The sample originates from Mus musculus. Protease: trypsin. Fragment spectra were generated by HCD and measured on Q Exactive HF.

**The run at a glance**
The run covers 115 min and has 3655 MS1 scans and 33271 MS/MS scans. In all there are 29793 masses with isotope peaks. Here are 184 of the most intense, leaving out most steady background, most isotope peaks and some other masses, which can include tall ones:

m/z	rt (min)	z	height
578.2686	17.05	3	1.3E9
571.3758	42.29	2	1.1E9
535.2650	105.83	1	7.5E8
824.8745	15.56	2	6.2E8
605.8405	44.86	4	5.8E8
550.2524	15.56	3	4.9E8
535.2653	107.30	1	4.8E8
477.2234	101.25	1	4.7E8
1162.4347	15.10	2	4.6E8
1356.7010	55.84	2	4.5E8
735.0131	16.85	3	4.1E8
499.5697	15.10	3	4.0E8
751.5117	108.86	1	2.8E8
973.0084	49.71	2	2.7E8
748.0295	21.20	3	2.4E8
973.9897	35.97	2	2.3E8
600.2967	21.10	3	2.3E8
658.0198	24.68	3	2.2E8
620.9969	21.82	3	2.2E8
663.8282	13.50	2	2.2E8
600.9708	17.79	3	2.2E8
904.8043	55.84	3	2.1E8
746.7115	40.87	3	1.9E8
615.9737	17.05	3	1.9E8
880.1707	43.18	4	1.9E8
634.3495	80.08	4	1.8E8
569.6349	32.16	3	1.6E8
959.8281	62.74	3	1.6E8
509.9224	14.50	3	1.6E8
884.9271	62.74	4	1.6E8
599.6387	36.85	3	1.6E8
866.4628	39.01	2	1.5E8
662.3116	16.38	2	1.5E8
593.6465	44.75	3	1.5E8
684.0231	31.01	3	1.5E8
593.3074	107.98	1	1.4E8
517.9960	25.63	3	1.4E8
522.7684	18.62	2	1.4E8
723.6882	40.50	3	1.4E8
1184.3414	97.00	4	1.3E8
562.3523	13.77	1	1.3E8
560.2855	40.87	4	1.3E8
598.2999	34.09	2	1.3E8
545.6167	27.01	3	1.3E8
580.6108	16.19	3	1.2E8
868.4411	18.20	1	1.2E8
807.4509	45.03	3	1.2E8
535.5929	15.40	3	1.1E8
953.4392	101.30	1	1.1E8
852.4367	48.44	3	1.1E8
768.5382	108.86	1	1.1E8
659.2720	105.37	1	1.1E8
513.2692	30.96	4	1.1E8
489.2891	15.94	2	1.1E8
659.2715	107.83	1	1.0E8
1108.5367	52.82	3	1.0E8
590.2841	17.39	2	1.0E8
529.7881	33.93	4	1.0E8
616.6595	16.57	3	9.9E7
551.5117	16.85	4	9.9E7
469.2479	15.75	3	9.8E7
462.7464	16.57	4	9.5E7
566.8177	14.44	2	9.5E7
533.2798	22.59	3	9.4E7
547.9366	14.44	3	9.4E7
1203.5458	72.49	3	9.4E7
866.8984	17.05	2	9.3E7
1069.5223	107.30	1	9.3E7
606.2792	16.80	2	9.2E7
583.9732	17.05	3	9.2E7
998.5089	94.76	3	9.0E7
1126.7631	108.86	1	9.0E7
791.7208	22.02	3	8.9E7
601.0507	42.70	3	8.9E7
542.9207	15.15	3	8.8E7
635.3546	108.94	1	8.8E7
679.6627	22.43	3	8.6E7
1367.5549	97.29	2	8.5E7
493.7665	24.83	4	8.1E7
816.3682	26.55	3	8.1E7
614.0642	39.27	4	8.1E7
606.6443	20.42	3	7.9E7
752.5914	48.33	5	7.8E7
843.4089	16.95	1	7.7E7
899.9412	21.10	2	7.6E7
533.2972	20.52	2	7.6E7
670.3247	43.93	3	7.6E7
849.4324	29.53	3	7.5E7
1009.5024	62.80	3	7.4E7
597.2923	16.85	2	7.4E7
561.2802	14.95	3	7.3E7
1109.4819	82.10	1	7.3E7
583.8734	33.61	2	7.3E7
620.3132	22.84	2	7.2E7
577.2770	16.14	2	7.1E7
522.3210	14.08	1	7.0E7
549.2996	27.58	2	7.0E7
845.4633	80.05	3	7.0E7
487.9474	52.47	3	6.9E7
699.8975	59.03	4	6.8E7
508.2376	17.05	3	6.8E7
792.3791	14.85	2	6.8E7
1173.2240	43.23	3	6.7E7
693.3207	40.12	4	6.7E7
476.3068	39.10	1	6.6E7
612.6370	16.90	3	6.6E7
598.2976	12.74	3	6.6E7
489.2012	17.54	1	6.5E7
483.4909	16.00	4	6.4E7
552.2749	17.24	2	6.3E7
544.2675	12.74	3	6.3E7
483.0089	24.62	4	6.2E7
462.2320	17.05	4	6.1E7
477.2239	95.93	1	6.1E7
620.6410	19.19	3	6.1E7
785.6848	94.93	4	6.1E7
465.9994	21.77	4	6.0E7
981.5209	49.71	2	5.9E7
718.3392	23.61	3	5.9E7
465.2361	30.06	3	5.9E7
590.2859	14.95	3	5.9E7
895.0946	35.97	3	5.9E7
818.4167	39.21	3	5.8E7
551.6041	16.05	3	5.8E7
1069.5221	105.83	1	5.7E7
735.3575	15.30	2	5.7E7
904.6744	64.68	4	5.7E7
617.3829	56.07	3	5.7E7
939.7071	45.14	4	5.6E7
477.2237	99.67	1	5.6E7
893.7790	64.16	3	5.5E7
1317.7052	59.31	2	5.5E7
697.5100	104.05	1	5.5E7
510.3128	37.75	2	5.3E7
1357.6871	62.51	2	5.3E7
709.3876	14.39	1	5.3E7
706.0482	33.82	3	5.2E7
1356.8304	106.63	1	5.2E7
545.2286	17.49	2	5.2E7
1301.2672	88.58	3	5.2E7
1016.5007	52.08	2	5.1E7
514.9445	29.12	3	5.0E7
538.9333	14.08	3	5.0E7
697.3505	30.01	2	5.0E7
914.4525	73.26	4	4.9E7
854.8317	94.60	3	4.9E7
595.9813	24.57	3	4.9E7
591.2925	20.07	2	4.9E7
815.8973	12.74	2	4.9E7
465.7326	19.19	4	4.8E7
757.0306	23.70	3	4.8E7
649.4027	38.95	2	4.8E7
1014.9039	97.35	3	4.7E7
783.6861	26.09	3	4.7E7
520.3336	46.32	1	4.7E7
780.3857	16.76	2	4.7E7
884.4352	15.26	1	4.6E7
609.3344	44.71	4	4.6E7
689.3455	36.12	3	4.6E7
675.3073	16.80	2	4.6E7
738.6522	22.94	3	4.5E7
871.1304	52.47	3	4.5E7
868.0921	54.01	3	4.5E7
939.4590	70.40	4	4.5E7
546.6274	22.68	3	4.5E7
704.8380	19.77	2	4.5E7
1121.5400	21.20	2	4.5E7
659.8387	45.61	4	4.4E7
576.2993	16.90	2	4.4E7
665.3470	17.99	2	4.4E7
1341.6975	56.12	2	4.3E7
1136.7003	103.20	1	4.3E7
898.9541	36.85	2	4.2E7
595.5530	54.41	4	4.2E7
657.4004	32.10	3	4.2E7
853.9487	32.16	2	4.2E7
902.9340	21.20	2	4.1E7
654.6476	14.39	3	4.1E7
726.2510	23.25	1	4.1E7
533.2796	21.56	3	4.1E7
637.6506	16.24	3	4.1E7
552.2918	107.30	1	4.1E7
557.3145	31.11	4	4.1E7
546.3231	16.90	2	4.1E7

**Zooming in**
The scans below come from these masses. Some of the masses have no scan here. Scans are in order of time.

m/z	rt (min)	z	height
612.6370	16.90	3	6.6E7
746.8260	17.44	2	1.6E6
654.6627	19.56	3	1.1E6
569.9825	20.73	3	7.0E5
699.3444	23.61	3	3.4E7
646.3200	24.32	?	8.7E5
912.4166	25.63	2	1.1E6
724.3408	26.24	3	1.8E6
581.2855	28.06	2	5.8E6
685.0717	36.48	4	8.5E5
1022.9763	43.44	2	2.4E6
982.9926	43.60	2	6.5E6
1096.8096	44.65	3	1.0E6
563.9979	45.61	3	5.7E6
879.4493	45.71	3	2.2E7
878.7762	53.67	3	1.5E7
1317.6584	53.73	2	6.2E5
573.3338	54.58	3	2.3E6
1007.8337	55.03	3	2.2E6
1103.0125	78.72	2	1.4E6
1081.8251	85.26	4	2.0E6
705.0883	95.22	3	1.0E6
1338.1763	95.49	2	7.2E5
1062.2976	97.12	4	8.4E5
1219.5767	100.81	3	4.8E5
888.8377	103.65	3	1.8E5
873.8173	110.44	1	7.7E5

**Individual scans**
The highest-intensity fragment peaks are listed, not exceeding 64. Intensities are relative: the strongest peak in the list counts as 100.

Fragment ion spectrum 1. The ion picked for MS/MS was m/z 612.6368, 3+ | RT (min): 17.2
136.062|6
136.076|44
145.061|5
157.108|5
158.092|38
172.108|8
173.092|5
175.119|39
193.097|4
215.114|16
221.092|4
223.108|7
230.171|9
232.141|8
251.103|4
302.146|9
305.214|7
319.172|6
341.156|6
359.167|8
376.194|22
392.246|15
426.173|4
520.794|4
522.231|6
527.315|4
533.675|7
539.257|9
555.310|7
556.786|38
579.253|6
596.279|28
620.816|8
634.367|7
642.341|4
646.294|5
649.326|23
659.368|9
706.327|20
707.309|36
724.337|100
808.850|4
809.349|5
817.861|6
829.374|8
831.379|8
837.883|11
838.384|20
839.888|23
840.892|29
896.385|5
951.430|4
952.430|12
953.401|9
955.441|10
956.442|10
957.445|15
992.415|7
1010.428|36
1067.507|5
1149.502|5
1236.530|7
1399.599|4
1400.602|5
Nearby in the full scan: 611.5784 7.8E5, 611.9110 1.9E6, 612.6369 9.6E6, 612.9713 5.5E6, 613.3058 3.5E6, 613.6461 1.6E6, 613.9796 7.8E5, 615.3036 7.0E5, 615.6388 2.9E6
Assignment: no peptide assigned

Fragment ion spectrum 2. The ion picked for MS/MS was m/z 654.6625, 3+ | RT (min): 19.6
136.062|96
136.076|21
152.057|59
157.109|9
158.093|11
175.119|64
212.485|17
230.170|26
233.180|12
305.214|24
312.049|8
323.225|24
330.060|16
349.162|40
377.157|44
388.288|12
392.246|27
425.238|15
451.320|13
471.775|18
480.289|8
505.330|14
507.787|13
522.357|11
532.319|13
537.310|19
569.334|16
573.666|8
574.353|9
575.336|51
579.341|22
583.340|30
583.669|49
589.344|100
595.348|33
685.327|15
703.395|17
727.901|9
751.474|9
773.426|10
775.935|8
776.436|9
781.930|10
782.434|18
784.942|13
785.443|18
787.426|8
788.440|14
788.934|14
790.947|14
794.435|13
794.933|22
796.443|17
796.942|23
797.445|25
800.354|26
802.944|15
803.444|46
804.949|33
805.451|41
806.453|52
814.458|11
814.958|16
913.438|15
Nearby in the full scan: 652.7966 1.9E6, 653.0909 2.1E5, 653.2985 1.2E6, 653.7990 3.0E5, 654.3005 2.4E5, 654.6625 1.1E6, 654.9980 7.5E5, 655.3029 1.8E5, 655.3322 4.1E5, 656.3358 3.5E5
Assignment: (+304.21)-SIS(+79.97)ESS(+79.97)RSGK(+304.21)R 50%; or (+304.21)-SIS(+79.97)ES(+79.97)SRSGK(+304.21)R 35%; or other 15%
The site of the modification is ambiguous.
Ion assignments for the leading candidate: y1-H2O at 157.109, y1-NH3 at 158.093, y1 at 175.119, intact tag at 305.214, b1 at 392.246, b2 at 505.330, y7-H3PO4++ at 532.319, b3-H3PO4 at 574.353, b4-H3PO4 at 703.395, y4 at 751.474

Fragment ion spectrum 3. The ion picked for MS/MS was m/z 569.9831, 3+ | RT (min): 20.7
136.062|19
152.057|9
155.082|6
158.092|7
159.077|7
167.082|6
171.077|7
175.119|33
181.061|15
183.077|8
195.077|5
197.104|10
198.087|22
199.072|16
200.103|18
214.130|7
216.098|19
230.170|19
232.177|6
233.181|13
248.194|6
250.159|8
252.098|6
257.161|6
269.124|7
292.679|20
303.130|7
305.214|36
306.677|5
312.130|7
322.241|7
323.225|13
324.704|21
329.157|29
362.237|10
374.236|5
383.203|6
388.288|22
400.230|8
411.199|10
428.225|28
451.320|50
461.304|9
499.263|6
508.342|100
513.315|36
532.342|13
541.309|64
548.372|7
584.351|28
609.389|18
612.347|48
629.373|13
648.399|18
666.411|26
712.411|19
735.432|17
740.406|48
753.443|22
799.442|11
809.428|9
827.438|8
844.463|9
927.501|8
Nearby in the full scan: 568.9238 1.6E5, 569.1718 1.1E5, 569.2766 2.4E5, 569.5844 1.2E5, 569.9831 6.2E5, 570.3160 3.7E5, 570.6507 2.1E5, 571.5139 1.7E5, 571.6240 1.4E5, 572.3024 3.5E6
Assignment: GRDVIAQSQSGTGK(+304.21) 99%
Ion assignments: internal GT at 159.077, b2-NH3 at 197.104, internal QS-H2O at 198.087, internal AQ at 200.103, b2 at 214.130, internal QS at 216.098, internal SQS at 303.130, intact tag at 305.214, b6++ at 306.677, b3-NH3 at 312.130, y4-H2O++ at 324.704, b3 at 329.157, a4 at 400.230, b4-NH3 at 411.199, b4 at 428.225, y1 at 451.320, y2 at 508.342, a5 at 513.315, b5 at 541.309, a6 at 584.351, y3 at 609.389, b6 at 612.347, y4-H2O at 648.399, y4 at 666.411, a7 at 712.411, y5-H2O at 735.432, b7 at 740.406, y5 at 753.443, a8 at 799.442, b8-H2O at 809.428, b8 at 827.438

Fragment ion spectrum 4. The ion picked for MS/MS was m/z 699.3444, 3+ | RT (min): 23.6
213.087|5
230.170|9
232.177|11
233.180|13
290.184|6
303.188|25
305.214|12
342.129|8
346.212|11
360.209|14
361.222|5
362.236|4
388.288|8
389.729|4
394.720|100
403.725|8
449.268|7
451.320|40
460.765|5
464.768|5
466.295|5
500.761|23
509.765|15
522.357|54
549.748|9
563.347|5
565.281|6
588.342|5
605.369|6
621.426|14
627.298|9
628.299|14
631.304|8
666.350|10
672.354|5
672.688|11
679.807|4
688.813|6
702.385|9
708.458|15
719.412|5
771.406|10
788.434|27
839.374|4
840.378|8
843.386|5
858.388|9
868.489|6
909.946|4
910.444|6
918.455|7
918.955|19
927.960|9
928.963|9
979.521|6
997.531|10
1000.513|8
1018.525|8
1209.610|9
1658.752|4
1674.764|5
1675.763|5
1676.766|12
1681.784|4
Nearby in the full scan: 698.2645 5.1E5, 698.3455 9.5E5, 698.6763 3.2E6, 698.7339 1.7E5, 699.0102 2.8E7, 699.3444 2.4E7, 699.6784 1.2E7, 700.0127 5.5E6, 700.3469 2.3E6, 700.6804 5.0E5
Assignment: (+304.21)-ATQNPS(+79.97)TS(+79.97)PQPAK(+304.21) via the M+1 peak 35%; or (+304.21)-ATQNPST(+79.97)S(+79.97)PQPAK(+304.21) via the M+1 peak 25%; or (+304.21)-ATQNPS(+79.97)T(+79.97)SPQPAK(+304.21) via the M+1 peak 5%; or other 35%
The site of the modification is ambiguous.
Ion assignments for the leading candidate: intact tag at 305.214, y1 at 451.320, y2 at 522.357, p-H3PO4+++ at 666.350, y9-H2O++ at 679.807, y9++ at 688.813

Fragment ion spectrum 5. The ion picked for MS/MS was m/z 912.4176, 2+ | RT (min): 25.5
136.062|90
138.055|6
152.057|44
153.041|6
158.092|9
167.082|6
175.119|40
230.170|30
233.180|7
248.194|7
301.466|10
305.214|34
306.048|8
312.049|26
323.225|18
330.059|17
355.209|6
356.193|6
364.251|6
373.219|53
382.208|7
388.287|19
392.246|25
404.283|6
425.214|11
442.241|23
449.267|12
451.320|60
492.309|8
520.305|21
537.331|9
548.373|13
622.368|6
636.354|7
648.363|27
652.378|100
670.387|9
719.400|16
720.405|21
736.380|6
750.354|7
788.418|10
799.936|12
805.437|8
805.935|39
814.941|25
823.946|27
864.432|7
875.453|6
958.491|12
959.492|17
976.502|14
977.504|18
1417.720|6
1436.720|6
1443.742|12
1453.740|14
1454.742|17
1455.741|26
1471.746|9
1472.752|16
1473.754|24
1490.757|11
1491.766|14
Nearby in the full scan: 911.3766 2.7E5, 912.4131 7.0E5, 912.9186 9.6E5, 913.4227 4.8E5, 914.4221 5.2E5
Assignment: (+304.21)-SGAQASST(+79.97)PLS(+79.97)PTR 45%; or (+304.21)-SGAQAS(+79.97)STPLS(+79.97)PTR 35%; or (+304.21)-SGAQASS(+79.97)TPLS(+79.97)PTR 15%
The site of the modification is ambiguous.
Ion assignments for the leading candidate: y1-NH3 at 158.092, y1 at 175.119, intact tag at 305.214, y3-H2O at 355.209, y3-NH3 at 356.193, a1 at 364.251, y3 at 373.219, b1 at 392.246, y4-H3PO4 at 442.241, b2 at 449.267, a3 at 492.309, b3 at 520.305, b4 at 648.363, y6-H3PO4 at 652.378, b5 at 719.400, y6 at 750.354, b6-H2O at 788.418, b7-H2O at 875.453, b8-H3PO4 at 976.502, b8-H3PO4 isotope at 977.504

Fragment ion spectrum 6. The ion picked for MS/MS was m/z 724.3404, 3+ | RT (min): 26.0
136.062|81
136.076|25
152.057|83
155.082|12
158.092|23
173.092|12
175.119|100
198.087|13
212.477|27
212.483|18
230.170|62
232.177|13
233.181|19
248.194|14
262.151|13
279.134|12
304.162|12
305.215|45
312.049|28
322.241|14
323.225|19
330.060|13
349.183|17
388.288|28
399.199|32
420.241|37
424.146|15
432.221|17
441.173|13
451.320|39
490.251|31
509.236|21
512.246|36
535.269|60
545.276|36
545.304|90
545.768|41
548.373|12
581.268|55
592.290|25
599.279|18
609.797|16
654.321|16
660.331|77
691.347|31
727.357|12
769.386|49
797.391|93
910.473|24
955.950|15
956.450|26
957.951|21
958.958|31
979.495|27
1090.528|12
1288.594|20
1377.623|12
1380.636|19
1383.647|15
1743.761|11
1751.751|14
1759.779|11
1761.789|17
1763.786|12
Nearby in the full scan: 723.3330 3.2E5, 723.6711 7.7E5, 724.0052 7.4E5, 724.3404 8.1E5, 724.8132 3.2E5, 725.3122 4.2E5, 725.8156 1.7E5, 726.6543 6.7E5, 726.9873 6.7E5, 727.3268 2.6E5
Assignment: (+304.21)-DDGYS(+79.97)TK(+304.21)DSYSSR via the M+2 peak 55%; or (+304.21)-DDGY(+79.97)STK(+304.21)DSYSSR via the M+2 peak 15%; or (+304.21)-DDGYSTK(+304.21)DS(+79.97)YSSR via the M+2 peak 15%; or (+304.21)-DDGYST(+79.97)K(+304.21)DSYSSR via the M+2 peak 10%
The site of the modification is ambiguous.
Ion assignments for the leading candidate: immonium Y at 136.076, y1-NH3 at 158.092, y1 at 175.119, y2 at 262.151, intact tag at 305.215, y3 at 349.183, b1 at 420.241, y4 at 512.246, b2 at 535.269, y5-H2O at 581.268, b3 at 592.290, y5 at 599.279

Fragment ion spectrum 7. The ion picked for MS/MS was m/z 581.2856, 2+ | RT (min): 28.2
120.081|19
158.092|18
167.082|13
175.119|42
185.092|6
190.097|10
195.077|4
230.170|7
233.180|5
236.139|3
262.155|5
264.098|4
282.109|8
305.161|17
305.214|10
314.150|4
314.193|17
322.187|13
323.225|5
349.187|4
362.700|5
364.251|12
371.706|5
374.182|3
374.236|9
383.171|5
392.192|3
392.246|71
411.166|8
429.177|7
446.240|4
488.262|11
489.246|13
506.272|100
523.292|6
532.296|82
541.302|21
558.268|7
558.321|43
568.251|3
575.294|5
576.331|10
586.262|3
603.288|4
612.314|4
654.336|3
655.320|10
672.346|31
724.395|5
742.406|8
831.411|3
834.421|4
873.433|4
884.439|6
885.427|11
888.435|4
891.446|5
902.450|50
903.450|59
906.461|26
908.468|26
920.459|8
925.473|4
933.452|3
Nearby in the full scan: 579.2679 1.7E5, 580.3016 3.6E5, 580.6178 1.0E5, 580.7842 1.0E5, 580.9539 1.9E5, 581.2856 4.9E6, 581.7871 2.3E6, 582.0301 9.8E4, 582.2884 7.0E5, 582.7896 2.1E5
Assignment: (+304.21)-SPS(+79.97)PSFR 99%
Ion assignments: immonium F at 120.081, y1-NH3 at 158.092, internal PS-H2O at 167.082, y1 at 175.119, internal PS at 185.092, y2-NH3 at 305.161, intact tag at 305.214, y2 at 322.187, a1 at 364.251, y3-NH3 at 392.192, b1 at 392.246, y4-H2O at 488.262, y4-NH3 at 489.246, y4 at 506.272, p-H3PO4++ at 532.296, b3-H3PO4 at 558.321, y5-H3PO4 at 575.294, y6-H3PO4 at 672.346, b5-H3PO4 at 742.406

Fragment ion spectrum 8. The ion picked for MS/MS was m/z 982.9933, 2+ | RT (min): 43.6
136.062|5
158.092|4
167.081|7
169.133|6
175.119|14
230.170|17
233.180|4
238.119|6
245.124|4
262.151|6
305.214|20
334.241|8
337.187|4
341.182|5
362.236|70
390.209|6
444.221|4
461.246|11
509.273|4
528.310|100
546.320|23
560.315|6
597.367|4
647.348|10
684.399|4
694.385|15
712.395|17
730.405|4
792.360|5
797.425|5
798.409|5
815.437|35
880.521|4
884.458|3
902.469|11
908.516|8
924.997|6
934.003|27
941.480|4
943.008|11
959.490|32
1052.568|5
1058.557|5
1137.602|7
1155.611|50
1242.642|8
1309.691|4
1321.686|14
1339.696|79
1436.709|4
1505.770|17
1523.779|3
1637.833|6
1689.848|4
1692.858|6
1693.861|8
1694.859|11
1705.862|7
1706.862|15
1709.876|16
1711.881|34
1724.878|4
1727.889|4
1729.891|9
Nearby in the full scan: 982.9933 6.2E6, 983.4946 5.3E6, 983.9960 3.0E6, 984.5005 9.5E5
Assignment: (+304.21)-GPS(+79.97)PSPVGSPASVAQSR 95%
Ion assignments: y1-NH3 at 158.092, y1 at 175.119, y2-NH3 at 245.124, y2 at 262.151, intact tag at 305.214, a1 at 334.241, internal SPVG at 341.182, b1 at 362.236, y3 at 390.209, y4-NH3 at 444.221, y4 at 461.246, internal PVGSPA at 509.273, b3-H3PO4 at 528.310, y5 at 560.315, y6 at 647.348, b5-H3PO4 at 712.395, b5-H2O at 792.360, y8-H2O at 797.425, y8-NH3 at 798.409, y8 at 815.437, y9-H2O at 884.458, y9 at 902.469, b7-H3PO4 at 908.516, p-H3PO4++ at 934.003, y10-H2O at 941.480, y10 at 959.490, b9-H3PO4 at 1052.568, y11 at 1058.557, y12-H2O at 1137.602, y12 at 1155.611, y13 at 1242.642, y14-H2O at 1321.686, y14 at 1339.696, y16-H3PO4 at 1505.770

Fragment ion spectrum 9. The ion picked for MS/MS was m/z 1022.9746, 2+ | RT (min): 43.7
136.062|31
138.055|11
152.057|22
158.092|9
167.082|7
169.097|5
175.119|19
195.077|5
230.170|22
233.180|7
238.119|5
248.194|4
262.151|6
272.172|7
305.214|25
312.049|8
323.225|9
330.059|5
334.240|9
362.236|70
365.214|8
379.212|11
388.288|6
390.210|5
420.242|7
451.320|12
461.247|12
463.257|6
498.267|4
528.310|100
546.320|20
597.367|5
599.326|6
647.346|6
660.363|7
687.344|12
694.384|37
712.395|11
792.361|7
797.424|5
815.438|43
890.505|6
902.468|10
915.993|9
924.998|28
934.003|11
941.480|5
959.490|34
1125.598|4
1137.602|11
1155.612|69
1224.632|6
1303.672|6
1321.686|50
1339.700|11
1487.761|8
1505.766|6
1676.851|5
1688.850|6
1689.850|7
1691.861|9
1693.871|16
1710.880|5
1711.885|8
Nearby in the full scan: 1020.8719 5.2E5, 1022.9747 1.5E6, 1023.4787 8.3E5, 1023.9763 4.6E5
Relative to scan 8, the neutral mass is about 79.96 Da heavier. Shared peaks include scan 8's y2, y3, y4, y6, y8, y9, y10 and y12.
Assignment: (+304.21)-GPS(+79.97)PS(+79.97)PVGSPASVAQSR 99%
Ion assignments: y1-NH3 at 158.092, internal PA at 169.097, y1 at 175.119, y2 at 262.151, intact tag at 305.214, a1 at 334.240, b1 at 362.236, y3 at 390.210, y4 at 461.247, b3-H3PO4 at 528.310, y6 at 647.346, b5-H3PO4 at 792.361, y8-H2O at 797.424, y8 at 815.438, y9 at 902.468, y10-H2O at 941.480, y10 at 959.490, y12-H2O at 1137.602, y12 at 1155.612, y13-H3PO4 at 1224.632, y14-H3PO4 at 1321.686

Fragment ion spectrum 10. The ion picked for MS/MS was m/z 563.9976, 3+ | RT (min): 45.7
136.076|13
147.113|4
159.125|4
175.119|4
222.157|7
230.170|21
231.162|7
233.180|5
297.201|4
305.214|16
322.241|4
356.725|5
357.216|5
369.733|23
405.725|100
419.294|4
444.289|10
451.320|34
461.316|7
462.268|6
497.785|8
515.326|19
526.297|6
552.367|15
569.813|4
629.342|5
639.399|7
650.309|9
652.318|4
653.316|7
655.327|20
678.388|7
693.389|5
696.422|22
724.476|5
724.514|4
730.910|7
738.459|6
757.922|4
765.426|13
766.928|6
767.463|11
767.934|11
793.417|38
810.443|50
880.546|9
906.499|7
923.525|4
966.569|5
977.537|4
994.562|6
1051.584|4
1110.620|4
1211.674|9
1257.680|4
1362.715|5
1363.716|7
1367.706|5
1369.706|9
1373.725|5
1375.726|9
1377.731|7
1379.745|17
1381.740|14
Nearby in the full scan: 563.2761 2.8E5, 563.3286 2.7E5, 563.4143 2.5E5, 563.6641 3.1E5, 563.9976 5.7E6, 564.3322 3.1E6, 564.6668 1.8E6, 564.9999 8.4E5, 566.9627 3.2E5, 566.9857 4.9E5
Assignment: (+304.21)-RAYDIAGSTK(+304.21) 99%
Ion assignments: immonium Y at 136.076, b1++ at 231.162, intact tag at 305.214, b4++ at 405.725, y1 at 451.320, b1 at 461.316, b5++ at 462.268, b6++ at 497.785, b2-NH3 at 515.326, b7++ at 526.297, y2 at 552.367, b8++ at 569.813, y3 at 639.399, b3-NH3 at 678.388, y4 at 696.422, y5 at 767.463, b4-NH3 at 793.417, b4 at 810.443, y6 at 880.546, b5-NH3 at 906.499, b5 at 923.525, a6 at 966.569, b6-NH3 at 977.537, b6 at 994.562, b7 at 1051.584

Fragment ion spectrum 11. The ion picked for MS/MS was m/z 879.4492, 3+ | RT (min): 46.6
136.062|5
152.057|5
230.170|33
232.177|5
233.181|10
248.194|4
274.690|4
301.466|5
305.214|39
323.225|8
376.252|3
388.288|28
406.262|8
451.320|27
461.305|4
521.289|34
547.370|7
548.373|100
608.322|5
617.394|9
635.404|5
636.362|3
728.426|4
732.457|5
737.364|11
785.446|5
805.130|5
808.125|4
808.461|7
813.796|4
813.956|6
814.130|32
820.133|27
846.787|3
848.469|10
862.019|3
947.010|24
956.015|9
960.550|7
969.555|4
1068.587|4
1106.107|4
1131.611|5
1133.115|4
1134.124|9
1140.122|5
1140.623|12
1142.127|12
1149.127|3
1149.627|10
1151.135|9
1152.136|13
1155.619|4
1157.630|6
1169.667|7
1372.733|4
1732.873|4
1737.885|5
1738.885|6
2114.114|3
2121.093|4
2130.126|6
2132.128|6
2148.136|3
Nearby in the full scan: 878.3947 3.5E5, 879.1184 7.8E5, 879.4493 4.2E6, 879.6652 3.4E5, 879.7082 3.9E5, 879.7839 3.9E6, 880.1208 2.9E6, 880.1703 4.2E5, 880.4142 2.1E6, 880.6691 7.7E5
Assignment: (+304.21)-TDSEK(+304.21)PFRGS(+79.97)QS(+79.97)PK(+304.21) 99%
Ion assignments: y2++ at 274.690, intact tag at 305.214, b1 at 406.262, y1 at 451.320, b2 at 521.289, y2 at 548.373, b3 at 608.322, y3-H3PO4 at 617.394, b4 at 737.364, b8++ at 785.446, b9++ at 813.956, p-H3PO4+++ at 846.787, b10-H3PO4++ at 848.469, b5 at 1169.667

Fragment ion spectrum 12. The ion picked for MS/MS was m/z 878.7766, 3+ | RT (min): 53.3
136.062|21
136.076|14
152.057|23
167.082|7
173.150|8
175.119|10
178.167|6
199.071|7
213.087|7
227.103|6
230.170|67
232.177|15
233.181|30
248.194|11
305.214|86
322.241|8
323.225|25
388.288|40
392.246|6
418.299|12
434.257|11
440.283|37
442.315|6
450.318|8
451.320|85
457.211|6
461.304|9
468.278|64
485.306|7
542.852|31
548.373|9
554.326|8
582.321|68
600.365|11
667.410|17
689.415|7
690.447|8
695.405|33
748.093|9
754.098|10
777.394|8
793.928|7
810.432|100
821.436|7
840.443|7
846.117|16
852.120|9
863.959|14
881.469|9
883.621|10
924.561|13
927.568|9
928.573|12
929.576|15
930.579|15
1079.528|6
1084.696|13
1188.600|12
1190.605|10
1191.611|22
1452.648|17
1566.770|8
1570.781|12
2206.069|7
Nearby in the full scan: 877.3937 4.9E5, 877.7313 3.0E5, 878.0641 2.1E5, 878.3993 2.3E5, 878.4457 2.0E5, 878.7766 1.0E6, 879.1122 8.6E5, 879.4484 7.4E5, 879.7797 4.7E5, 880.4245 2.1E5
Assignment: (+304.21)-YNLDAS(+79.97)EEEDSNK(+304.21)K(+304.21) 99%
Ion assignments: immonium Y at 136.076, intact tag at 305.214, a1 at 440.283, y2++ at 442.315, y1 at 451.320, b1 at 468.278, y4++ at 542.852, a2 at 554.326, b2 at 582.321, y5++ at 600.365, a3 at 667.410, b3 at 695.405, y8++ at 793.928, b4 at 810.432, p-H3PO4+++ at 846.117, y10-H3PO4++ at 863.959, b5 at 881.469, y2 at 883.621, b7-H3PO4 at 1079.528, y4 at 1084.696, b10-H3PO4 at 1452.648

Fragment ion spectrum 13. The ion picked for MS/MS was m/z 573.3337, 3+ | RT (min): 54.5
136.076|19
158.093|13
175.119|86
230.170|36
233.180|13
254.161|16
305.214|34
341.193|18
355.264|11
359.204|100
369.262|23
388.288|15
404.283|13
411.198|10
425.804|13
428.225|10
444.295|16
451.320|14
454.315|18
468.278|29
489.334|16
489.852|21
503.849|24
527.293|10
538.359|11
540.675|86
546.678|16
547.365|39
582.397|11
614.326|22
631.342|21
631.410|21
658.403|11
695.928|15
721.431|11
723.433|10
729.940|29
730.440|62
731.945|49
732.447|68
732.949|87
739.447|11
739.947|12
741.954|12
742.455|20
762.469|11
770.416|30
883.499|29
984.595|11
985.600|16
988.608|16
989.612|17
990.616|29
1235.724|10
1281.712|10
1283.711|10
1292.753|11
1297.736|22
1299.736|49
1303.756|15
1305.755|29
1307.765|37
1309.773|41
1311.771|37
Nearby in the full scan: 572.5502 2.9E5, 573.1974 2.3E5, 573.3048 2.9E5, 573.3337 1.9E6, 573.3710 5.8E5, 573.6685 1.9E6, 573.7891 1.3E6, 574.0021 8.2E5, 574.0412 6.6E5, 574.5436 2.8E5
Assignment: (+304.21)-K(+304.21)LGVSVS(+79.97)PSR 98%
Ion assignments: y1-NH3 at 158.093, y1 at 175.119, intact tag at 305.214, y3-H2O at 341.193, y3 at 359.204, b1++ at 369.262, b2++ at 425.804, y4-H3PO4 at 428.225, b3++ at 454.315, b4++ at 503.849, y5-H3PO4 at 527.293, b5-H2O++ at 538.359, p-H3PO4+++ at 540.675, b5++ at 547.365, y6-H3PO4 at 614.326, b7-H3PO4++ at 631.410, y8-H3PO4 at 770.416, y9-H3PO4 at 883.499

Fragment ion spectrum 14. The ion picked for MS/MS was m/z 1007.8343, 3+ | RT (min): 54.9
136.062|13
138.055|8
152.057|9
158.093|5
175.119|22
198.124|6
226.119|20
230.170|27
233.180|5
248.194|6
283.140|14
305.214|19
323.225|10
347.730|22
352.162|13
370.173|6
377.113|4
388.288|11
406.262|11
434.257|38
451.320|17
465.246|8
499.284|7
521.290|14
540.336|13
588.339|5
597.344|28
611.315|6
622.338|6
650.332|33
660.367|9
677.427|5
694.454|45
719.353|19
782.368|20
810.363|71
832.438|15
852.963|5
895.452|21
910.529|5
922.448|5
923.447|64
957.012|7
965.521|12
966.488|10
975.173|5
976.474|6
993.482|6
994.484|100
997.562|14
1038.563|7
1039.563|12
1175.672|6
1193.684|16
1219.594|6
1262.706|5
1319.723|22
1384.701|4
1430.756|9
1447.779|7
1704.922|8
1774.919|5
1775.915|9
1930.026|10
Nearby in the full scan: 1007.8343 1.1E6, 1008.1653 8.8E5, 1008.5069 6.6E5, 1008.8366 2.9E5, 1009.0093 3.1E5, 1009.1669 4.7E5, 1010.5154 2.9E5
Assignment: (+304.21)-ESEC(+57.02)LAPQGSLQGS(+79.97)PVSTDSK(+304.21)R 99%
Ion assignments: y1-NH3 at 158.093, y1 at 175.119, internal PQ-CO at 198.124, internal PQ at 226.119, internal PQG at 283.140, intact tag at 305.214, y3++ at 347.730, internal PQGS at 370.173, internal SEC(+57.02) at 377.113, a1 at 406.262, b1 at 434.257, y6++ at 499.284, b2 at 521.290, y8-H2O++ at 588.339, y8++ at 597.344, internal PQGSLQ at 611.315, a3 at 622.338, b3 at 650.332, y10-H3PO4++ at 660.367, y3-NH3 at 677.427, y3 at 694.454, a4 at 782.368, b4 at 810.363, y14-H3PO4++ at 852.963, a5 at 895.452, y5 at 910.529, b5 at 923.447, y16-H3PO4++ at 965.521, a6 at 966.488, p-H3PO4+++ at 975.173, b6-H2O at 976.474, b6 at 994.484, y6 at 997.562, y8-H2O at 1175.672, y8 at 1193.684, b8 at 1219.594, y9-H3PO4 at 1262.706, y10-H3PO4 at 1319.723, y11-H3PO4 at 1447.779, y14-H3PO4 at 1704.922, y16-H3PO4 at 1930.026

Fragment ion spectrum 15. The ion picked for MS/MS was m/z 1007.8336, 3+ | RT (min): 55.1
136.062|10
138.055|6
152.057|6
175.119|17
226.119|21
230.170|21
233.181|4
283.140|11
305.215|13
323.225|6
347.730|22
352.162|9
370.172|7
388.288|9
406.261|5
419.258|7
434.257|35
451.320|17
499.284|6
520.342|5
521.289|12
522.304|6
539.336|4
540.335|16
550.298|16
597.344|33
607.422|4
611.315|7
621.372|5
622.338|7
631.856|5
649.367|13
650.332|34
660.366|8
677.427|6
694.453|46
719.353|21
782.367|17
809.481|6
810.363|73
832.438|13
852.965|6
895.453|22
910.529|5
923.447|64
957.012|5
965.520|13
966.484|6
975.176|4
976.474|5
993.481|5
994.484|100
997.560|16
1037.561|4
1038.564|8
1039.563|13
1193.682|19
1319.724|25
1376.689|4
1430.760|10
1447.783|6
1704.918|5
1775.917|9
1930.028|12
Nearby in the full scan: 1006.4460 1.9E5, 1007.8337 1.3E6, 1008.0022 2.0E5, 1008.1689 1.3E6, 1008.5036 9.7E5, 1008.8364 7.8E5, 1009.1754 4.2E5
Same precursor as scan 14 and at about the same time. Shared peaks include that scan's y1, y3, y3++, y5, y6, y6++, y8 and y8++.
Assignment: (+304.21)-ESEC(+57.02)LAPQGSLQGS(+79.97)PVSTDSK(+304.21)R 99%
Ion assignments: y1 at 175.119, internal PQ at 226.119, internal PQG at 283.140, intact tag at 305.215, y3++ at 347.730, internal PQGS at 370.172, a1 at 406.261, b1 at 434.257, y6++ at 499.284, internal SK(+304.21) at 520.342, b2 at 521.289, y8++ at 597.344, y2 at 607.422, internal PQGSLQ at 611.315, a3 at 622.338, y9-H3PO4++ at 631.856, b3 at 650.332, y10-H3PO4++ at 660.366, y3-NH3 at 677.427, y3 at 694.453, a4 at 782.367, y4 at 809.481, b4 at 810.363, y14-H3PO4++ at 852.965, a5 at 895.453, y5 at 910.529, b5 at 923.447, y16-H3PO4++ at 965.520, a6 at 966.484, p-H3PO4+++ at 975.176, b6-H2O at 976.474, b6 at 994.484, y6 at 997.560, y8 at 1193.682, y10-H3PO4 at 1319.724, y11-H3PO4 at 1447.783, y14-H3PO4 at 1704.918, y16-H3PO4 at 1930.028

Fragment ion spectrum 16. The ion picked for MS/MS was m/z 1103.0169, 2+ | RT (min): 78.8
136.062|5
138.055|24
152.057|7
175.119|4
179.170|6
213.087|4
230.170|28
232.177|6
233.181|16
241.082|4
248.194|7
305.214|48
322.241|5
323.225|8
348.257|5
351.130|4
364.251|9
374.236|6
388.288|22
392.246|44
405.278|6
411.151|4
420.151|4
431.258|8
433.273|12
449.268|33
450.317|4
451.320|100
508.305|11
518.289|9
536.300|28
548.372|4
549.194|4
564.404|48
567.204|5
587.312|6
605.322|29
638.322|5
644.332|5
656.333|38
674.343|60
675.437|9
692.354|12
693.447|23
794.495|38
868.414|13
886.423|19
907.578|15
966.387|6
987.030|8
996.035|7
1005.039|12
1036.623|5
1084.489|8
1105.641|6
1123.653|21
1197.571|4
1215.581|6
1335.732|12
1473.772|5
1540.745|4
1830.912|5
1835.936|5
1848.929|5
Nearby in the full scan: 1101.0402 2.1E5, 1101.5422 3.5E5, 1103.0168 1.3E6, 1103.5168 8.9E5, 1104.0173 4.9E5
Assignment: (+304.21)-SGSS(+79.97)S(+79.97)PDSEITELK(+304.21) 90%
Ion assignments: internal PD at 213.087, intact tag at 305.214, a1 at 364.251, b1 at 392.246, b2-H2O at 431.258, b2 at 449.268, y1 at 451.320, a3 at 508.305, b3-H2O at 518.289, b3 at 536.300, y2 at 564.404, b4-H3PO4 at 605.322, y3-H2O at 675.437, y3 at 693.447, y4 at 794.495, y5 at 907.578, y6 at 1036.623, y7-H2O at 1105.641, y7 at 1123.653, y9 at 1335.732

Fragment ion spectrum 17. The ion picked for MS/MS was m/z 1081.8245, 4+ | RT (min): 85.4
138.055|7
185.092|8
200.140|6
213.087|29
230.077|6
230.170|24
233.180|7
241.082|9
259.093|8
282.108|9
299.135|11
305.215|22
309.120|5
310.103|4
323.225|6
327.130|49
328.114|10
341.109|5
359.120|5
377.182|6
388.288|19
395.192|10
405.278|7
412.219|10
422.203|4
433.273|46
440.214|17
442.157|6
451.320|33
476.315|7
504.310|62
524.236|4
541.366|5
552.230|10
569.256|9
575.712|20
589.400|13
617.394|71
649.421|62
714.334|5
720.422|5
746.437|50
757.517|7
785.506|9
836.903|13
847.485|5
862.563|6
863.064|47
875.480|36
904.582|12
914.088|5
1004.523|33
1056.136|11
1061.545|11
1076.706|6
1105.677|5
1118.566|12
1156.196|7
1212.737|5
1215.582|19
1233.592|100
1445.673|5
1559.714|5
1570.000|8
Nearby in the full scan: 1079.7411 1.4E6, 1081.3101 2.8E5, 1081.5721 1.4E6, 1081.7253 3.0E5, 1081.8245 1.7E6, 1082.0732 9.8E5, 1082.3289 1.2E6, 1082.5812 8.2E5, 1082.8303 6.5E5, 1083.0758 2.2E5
Assignment: (+304.21)-QAIEEEGGDPDNIELTVSTDT(+79.97)PNK(+304.21)K(+304.21)PTK(+304.21) via the M+1 peak 85%; or (+304.21)-QAIEEEGGDPDNIELTVS(+79.97)TDTPNK(+304.21)K(+304.21)PTK(+304.21) via the M+1 peak 10%
The site of the modification is ambiguous.
Ion assignments for the leading candidate: internal DP-CO at 185.092, internal DP at 213.087, internal DN at 230.077, internal EE-H2O at 241.082, internal EE at 259.093, intact tag at 305.215, internal PDN at 327.130, internal DPD at 328.114, internal EGGD at 359.120, a1 at 405.278, b1 at 433.273, internal PDNI at 440.214, internal DPDN at 442.157, y1 at 451.320, a2 at 476.315, b2 at 504.310, y4++ at 541.366, internal PDNIE at 569.256, y7+++ at 575.712, a3 at 589.400, b3 at 617.394, y3 at 649.421, b4 at 746.437, y5++ at 757.517, a5 at 847.485, y7++ at 863.064, b5 at 875.480, y8-H3PO4++ at 904.582, b6 at 1004.523, y11-H3PO4++ at 1056.136, b7 at 1061.545, internal PNK(+304.21)K(+304.21) at 1076.706, y12-H3PO4++ at 1105.677, b8 at 1118.566, y13-H3PO4++ at 1156.196, y14-H3PO4++ at 1212.737, b9-H2O at 1215.582, b9 at 1233.592, b11 at 1445.673, b12 at 1559.714

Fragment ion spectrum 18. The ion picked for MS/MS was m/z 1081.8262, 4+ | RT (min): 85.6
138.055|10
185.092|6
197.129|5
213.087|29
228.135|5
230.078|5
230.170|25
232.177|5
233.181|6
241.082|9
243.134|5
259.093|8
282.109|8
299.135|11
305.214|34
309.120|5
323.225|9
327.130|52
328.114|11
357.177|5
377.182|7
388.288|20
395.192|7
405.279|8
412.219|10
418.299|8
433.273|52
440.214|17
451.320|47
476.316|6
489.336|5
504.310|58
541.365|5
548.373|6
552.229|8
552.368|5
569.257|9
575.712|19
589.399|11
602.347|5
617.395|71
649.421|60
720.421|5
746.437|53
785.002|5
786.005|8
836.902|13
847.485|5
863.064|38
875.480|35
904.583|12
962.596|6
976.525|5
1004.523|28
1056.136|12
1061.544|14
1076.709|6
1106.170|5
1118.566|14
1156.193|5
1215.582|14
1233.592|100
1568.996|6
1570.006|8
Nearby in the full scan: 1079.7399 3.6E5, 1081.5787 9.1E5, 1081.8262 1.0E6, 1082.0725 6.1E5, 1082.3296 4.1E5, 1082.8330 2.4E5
Assignment: (+304.21)-QAIEEEGGDPDNIELTVSTDT(+79.97)PNK(+304.21)K(+304.21)PTK(+304.21) via the M+1 peak 95%
Ion assignments: internal DP-CO at 185.092, internal DP at 213.087, internal NI at 228.135, internal DN at 230.078, internal EE-H2O at 241.082, internal IE at 243.134, internal EE at 259.093, intact tag at 305.214, internal PDN at 327.130, internal DPD at 328.114, internal NIE at 357.177, a1 at 405.279, b1 at 433.273, internal PDNI at 440.214, y1 at 451.320, a2 at 476.316, b2 at 504.310, y4++ at 541.365, y2 at 552.368, internal PDNIE at 569.257, y7+++ at 575.712, a3 at 589.399, b3 at 617.395, y3 at 649.421, b4 at 746.437, a5 at 847.485, y7++ at 863.064, b5 at 875.480, y8-H3PO4++ at 904.583, a6 at 976.525, b6 at 1004.523, y11-H3PO4++ at 1056.136, b7 at 1061.544, internal PNK(+304.21)K(+304.21) at 1076.709, b8 at 1118.566, y13-H3PO4++ at 1156.193, b9-H2O at 1215.582, b9 at 1233.592

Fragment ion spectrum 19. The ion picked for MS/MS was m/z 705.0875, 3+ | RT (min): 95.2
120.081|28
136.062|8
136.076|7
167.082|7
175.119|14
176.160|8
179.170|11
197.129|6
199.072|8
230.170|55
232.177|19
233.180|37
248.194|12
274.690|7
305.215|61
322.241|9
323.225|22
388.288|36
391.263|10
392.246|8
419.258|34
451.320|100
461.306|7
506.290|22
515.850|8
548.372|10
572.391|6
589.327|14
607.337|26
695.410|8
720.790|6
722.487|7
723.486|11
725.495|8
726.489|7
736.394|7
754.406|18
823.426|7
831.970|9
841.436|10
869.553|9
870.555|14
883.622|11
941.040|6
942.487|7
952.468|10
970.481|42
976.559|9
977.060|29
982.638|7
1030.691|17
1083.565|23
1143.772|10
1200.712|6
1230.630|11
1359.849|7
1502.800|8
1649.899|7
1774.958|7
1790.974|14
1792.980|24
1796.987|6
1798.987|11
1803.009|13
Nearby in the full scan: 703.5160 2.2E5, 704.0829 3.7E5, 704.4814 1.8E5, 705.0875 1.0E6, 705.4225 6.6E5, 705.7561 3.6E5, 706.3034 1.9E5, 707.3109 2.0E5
Assignment: (+304.21)-NSTFSELFK(+304.21)K(+304.21) 99%
Ion assignments: immonium F at 120.081, intact tag at 305.215, a1 at 391.263, b1 at 419.258, y1 at 451.320, b2 at 506.290, y3++ at 515.850, y4++ at 572.391, b3-H2O at 589.327, b3 at 607.337, b4-H2O at 736.394, b4 at 754.406, b5-H2O at 823.426, b9++ at 831.970, b5 at 841.436, y2 at 883.622, a6 at 942.487, b6-H2O at 952.468, b6 at 970.481, y3 at 1030.691, b7 at 1083.565, y4 at 1143.772, b8 at 1230.630, y6 at 1359.849

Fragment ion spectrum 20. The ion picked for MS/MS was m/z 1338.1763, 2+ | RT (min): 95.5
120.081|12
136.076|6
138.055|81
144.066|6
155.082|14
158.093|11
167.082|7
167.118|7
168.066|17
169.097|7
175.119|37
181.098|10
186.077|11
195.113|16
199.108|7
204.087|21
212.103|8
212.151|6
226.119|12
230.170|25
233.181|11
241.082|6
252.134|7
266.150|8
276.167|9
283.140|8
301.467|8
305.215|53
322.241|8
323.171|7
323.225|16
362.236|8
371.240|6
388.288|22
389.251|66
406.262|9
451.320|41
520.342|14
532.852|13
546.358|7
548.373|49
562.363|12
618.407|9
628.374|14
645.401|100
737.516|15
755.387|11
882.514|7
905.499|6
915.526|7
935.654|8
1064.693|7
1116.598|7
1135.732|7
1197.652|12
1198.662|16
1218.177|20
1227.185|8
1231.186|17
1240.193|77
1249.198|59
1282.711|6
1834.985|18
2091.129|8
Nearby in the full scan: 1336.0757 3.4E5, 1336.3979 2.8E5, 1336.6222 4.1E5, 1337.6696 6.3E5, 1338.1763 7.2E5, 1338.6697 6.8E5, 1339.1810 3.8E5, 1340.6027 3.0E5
Assignment: (+304.21)-TRT(+79.97)PASINAT(+79.97)PANINLADLTR via the M+1 peak 55%; or (+304.21)-TRT(+79.97)PAS(+79.97)INATPANINLADLTR via the M+1 peak 25%; or (+304.21)-TRTPAS(+79.97)INAT(+79.97)PANINLADLTR via the M+1 peak 10%
The site of the modification is ambiguous.
Ion assignments for the leading candidate: y1-NH3 at 158.093, y1 at 175.119, y2 at 276.167, internal PAN at 283.140, intact tag at 305.215, y3-H2O at 371.240, y3 at 389.251, b1 at 406.262, b2 at 562.363, b3-H3PO4 at 645.401, y8 at 915.526, y11 at 1197.652, y11 isotope at 1198.662

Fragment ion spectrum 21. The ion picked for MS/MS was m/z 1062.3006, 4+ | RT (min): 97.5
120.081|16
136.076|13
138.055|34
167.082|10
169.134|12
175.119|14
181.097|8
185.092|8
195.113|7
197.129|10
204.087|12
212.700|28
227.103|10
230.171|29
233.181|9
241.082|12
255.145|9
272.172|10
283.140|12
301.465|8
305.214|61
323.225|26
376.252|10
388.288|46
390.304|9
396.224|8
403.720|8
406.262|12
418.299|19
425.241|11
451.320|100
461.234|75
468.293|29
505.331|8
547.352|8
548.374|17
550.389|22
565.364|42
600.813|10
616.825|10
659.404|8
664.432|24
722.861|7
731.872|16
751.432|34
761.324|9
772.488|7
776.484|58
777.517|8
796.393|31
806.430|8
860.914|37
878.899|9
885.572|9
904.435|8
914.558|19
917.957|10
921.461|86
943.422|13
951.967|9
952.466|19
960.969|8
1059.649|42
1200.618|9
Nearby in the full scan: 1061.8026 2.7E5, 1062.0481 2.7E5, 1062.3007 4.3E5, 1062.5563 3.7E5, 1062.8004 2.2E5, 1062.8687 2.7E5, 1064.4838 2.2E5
Assignment: (+304.21)-SREEDPTLTEEEISAMYSSVNK(+304.21)P(+15.99)GQSAHK(+304.21)P 70%; or (+304.21)-SREEDPTLTEEEISAM(+15.99)YSSVNK(+304.21)PGQSAHK(+304.21)P 20%
The site of the modification is ambiguous.
Ion assignments for the leading candidate: immonium Y at 136.076, intact tag at 305.214, b4++ at 403.720, b5++ at 461.234, y2 at 548.374, b8++ at 616.825, b10-H2O++ at 722.861, b10++ at 731.872, b11++ at 796.393, b4 at 806.430, b12++ at 860.914, b5-NH3 at 904.435, b5 at 921.461, b14-H2O++ at 951.967, b14-NH3++ at 952.466, b14++ at 960.969

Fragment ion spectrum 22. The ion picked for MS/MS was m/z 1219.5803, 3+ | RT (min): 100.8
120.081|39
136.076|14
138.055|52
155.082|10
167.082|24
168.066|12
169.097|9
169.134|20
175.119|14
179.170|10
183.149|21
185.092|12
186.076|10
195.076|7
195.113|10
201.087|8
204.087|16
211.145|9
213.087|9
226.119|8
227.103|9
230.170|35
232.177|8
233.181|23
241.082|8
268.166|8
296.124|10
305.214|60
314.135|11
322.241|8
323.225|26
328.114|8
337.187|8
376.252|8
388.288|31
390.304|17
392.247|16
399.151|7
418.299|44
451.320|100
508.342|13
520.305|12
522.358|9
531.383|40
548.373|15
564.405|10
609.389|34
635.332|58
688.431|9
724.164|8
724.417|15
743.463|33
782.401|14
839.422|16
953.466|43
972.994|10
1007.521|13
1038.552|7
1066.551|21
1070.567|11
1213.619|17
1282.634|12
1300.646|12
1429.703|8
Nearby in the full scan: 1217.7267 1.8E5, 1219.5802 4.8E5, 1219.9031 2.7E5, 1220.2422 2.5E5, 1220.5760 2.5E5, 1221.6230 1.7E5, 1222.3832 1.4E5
Assignment: (+304.21)-SQDFGNLFSFPSYS(+79.97)QK(+304.21)S(+79.97)EDDSAK(+304.21) 20%; or (+304.21)-SQDFGNLFSFPS(+79.97)YSQK(+304.21)S(+79.97)EDDSAK(+304.21) 15%; or (+304.21)-SQDFGNLFSFPSY(+79.97)SQK(+304.21)S(+79.97)EDDSAK(+304.21) 15%; or (+304.21)-SQDFGNLFSFPS(+79.97)YS(+79.97)QK(+304.21)SEDDSAK(+304.21) 10%; or other 40%
The site of the modification is ambiguous.
Ion assignments for the leading candidate: immonium F at 120.081, immonium Y at 136.076, intact tag at 305.214, b1 at 392.247, y1 at 451.320, b2 at 520.305, y2 at 522.358, y3 at 609.389, b3 at 635.332, y4 at 724.417, b4 at 782.401, b5 at 839.422, b6 at 953.466, a7 at 1038.552, b7 at 1066.551, b8 at 1213.619, b9-H2O at 1282.634, b9 at 1300.646, b10-H2O at 1429.703

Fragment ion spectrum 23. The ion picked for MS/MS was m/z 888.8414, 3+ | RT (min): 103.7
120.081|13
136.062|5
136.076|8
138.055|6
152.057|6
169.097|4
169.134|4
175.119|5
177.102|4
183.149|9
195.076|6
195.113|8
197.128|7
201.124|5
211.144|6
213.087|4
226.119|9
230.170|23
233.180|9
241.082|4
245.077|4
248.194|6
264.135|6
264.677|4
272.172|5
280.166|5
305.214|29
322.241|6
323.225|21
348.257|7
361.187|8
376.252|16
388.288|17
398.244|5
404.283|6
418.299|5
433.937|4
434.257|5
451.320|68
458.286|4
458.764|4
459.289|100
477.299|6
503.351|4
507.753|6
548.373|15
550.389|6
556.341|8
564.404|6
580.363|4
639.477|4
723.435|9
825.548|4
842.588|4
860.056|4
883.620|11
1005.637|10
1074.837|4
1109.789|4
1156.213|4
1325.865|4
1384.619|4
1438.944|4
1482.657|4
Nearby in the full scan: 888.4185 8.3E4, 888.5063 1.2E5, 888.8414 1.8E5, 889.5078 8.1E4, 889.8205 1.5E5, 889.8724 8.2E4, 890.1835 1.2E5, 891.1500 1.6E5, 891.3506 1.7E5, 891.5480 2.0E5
Assignment: (+304.21)-AT(+79.97)PPPS(+79.97)PLLSELLK(+304.21)K(+304.21) via the M+1 peak 99%
Ion assignments: intact tag at 305.214, a1 at 348.257, b1 at 376.252, y1 at 451.320, b2-H3PO4 at 459.289, b3-H3PO4 at 556.341, y2 at 883.620, y4 at 1109.789, y6 at 1325.865, y7 at 1438.944

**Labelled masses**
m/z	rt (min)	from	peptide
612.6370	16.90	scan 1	no label
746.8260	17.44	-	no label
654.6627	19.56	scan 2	(+304.21)-SIS(+79.97)ESS(+79.97)RSGK(+304.21)R (site uncertain)
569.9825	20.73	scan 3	GRDVIAQSQSGTGK(+304.21)
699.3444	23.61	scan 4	(+304.21)-ATQNPS(+79.97)TS(+79.97)PQPAK(+304.21) via the M+1 peak (only a guess)
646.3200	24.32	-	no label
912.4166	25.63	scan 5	(+304.21)-SGAQASST(+79.97)PLS(+79.97)PTR (site uncertain)
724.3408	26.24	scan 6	(+304.21)-DDGYS(+79.97)TK(+304.21)DSYSSR via the M+2 peak (site uncertain)
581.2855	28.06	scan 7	(+304.21)-SPS(+79.97)PSFR
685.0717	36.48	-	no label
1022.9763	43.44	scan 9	(+304.21)-GPS(+79.97)PS(+79.97)PVGSPASVAQSR
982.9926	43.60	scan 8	(+304.21)-GPS(+79.97)PSPVGSPASVAQSR
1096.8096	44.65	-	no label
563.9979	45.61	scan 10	(+304.21)-RAYDIAGSTK(+304.21)
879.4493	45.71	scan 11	(+304.21)-TDSEK(+304.21)PFRGS(+79.97)QS(+79.97)PK(+304.21)
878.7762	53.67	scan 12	(+304.21)-YNLDAS(+79.97)EEEDSNK(+304.21)K(+304.21)
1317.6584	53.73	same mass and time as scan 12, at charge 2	(+304.21)-YNLDAS(+79.97)EEEDSNK(+304.21)K(+304.21)
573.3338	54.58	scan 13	(+304.21)-K(+304.21)LGVSVS(+79.97)PSR
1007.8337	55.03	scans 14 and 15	(+304.21)-ESEC(+57.02)LAPQGSLQGS(+79.97)PVSTDSK(+304.21)R
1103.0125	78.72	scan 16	(+304.21)-SGSS(+79.97)S(+79.97)PDSEITELK(+304.21)
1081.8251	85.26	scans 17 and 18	(+304.21)-QAIEEEGGDPDNIELTVSTDT(+79.97)PNK(+304.21)K(+304.21)PTK(+304.21) via the M+1 peak
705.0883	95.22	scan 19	(+304.21)-NSTFSELFK(+304.21)K(+304.21)
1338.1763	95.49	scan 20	(+304.21)-TRT(+79.97)PASINAT(+79.97)PANINLADLTR via the M+1 peak (site uncertain)
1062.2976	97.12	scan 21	(+304.21)-SREEDPTLTEEEISAMYSSVNK(+304.21)P(+15.99)GQSAHK(+304.21)P (site uncertain)
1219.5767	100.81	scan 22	(+304.21)-SQDFGNLFSFPSYS(+79.97)QK(+304.21)S(+79.97)EDDSAK(+304.21) (only a guess)
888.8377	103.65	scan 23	(+304.21)-AT(+79.97)PPPS(+79.97)PLLSELLK(+304.21)K(+304.21) via the M+1 peak
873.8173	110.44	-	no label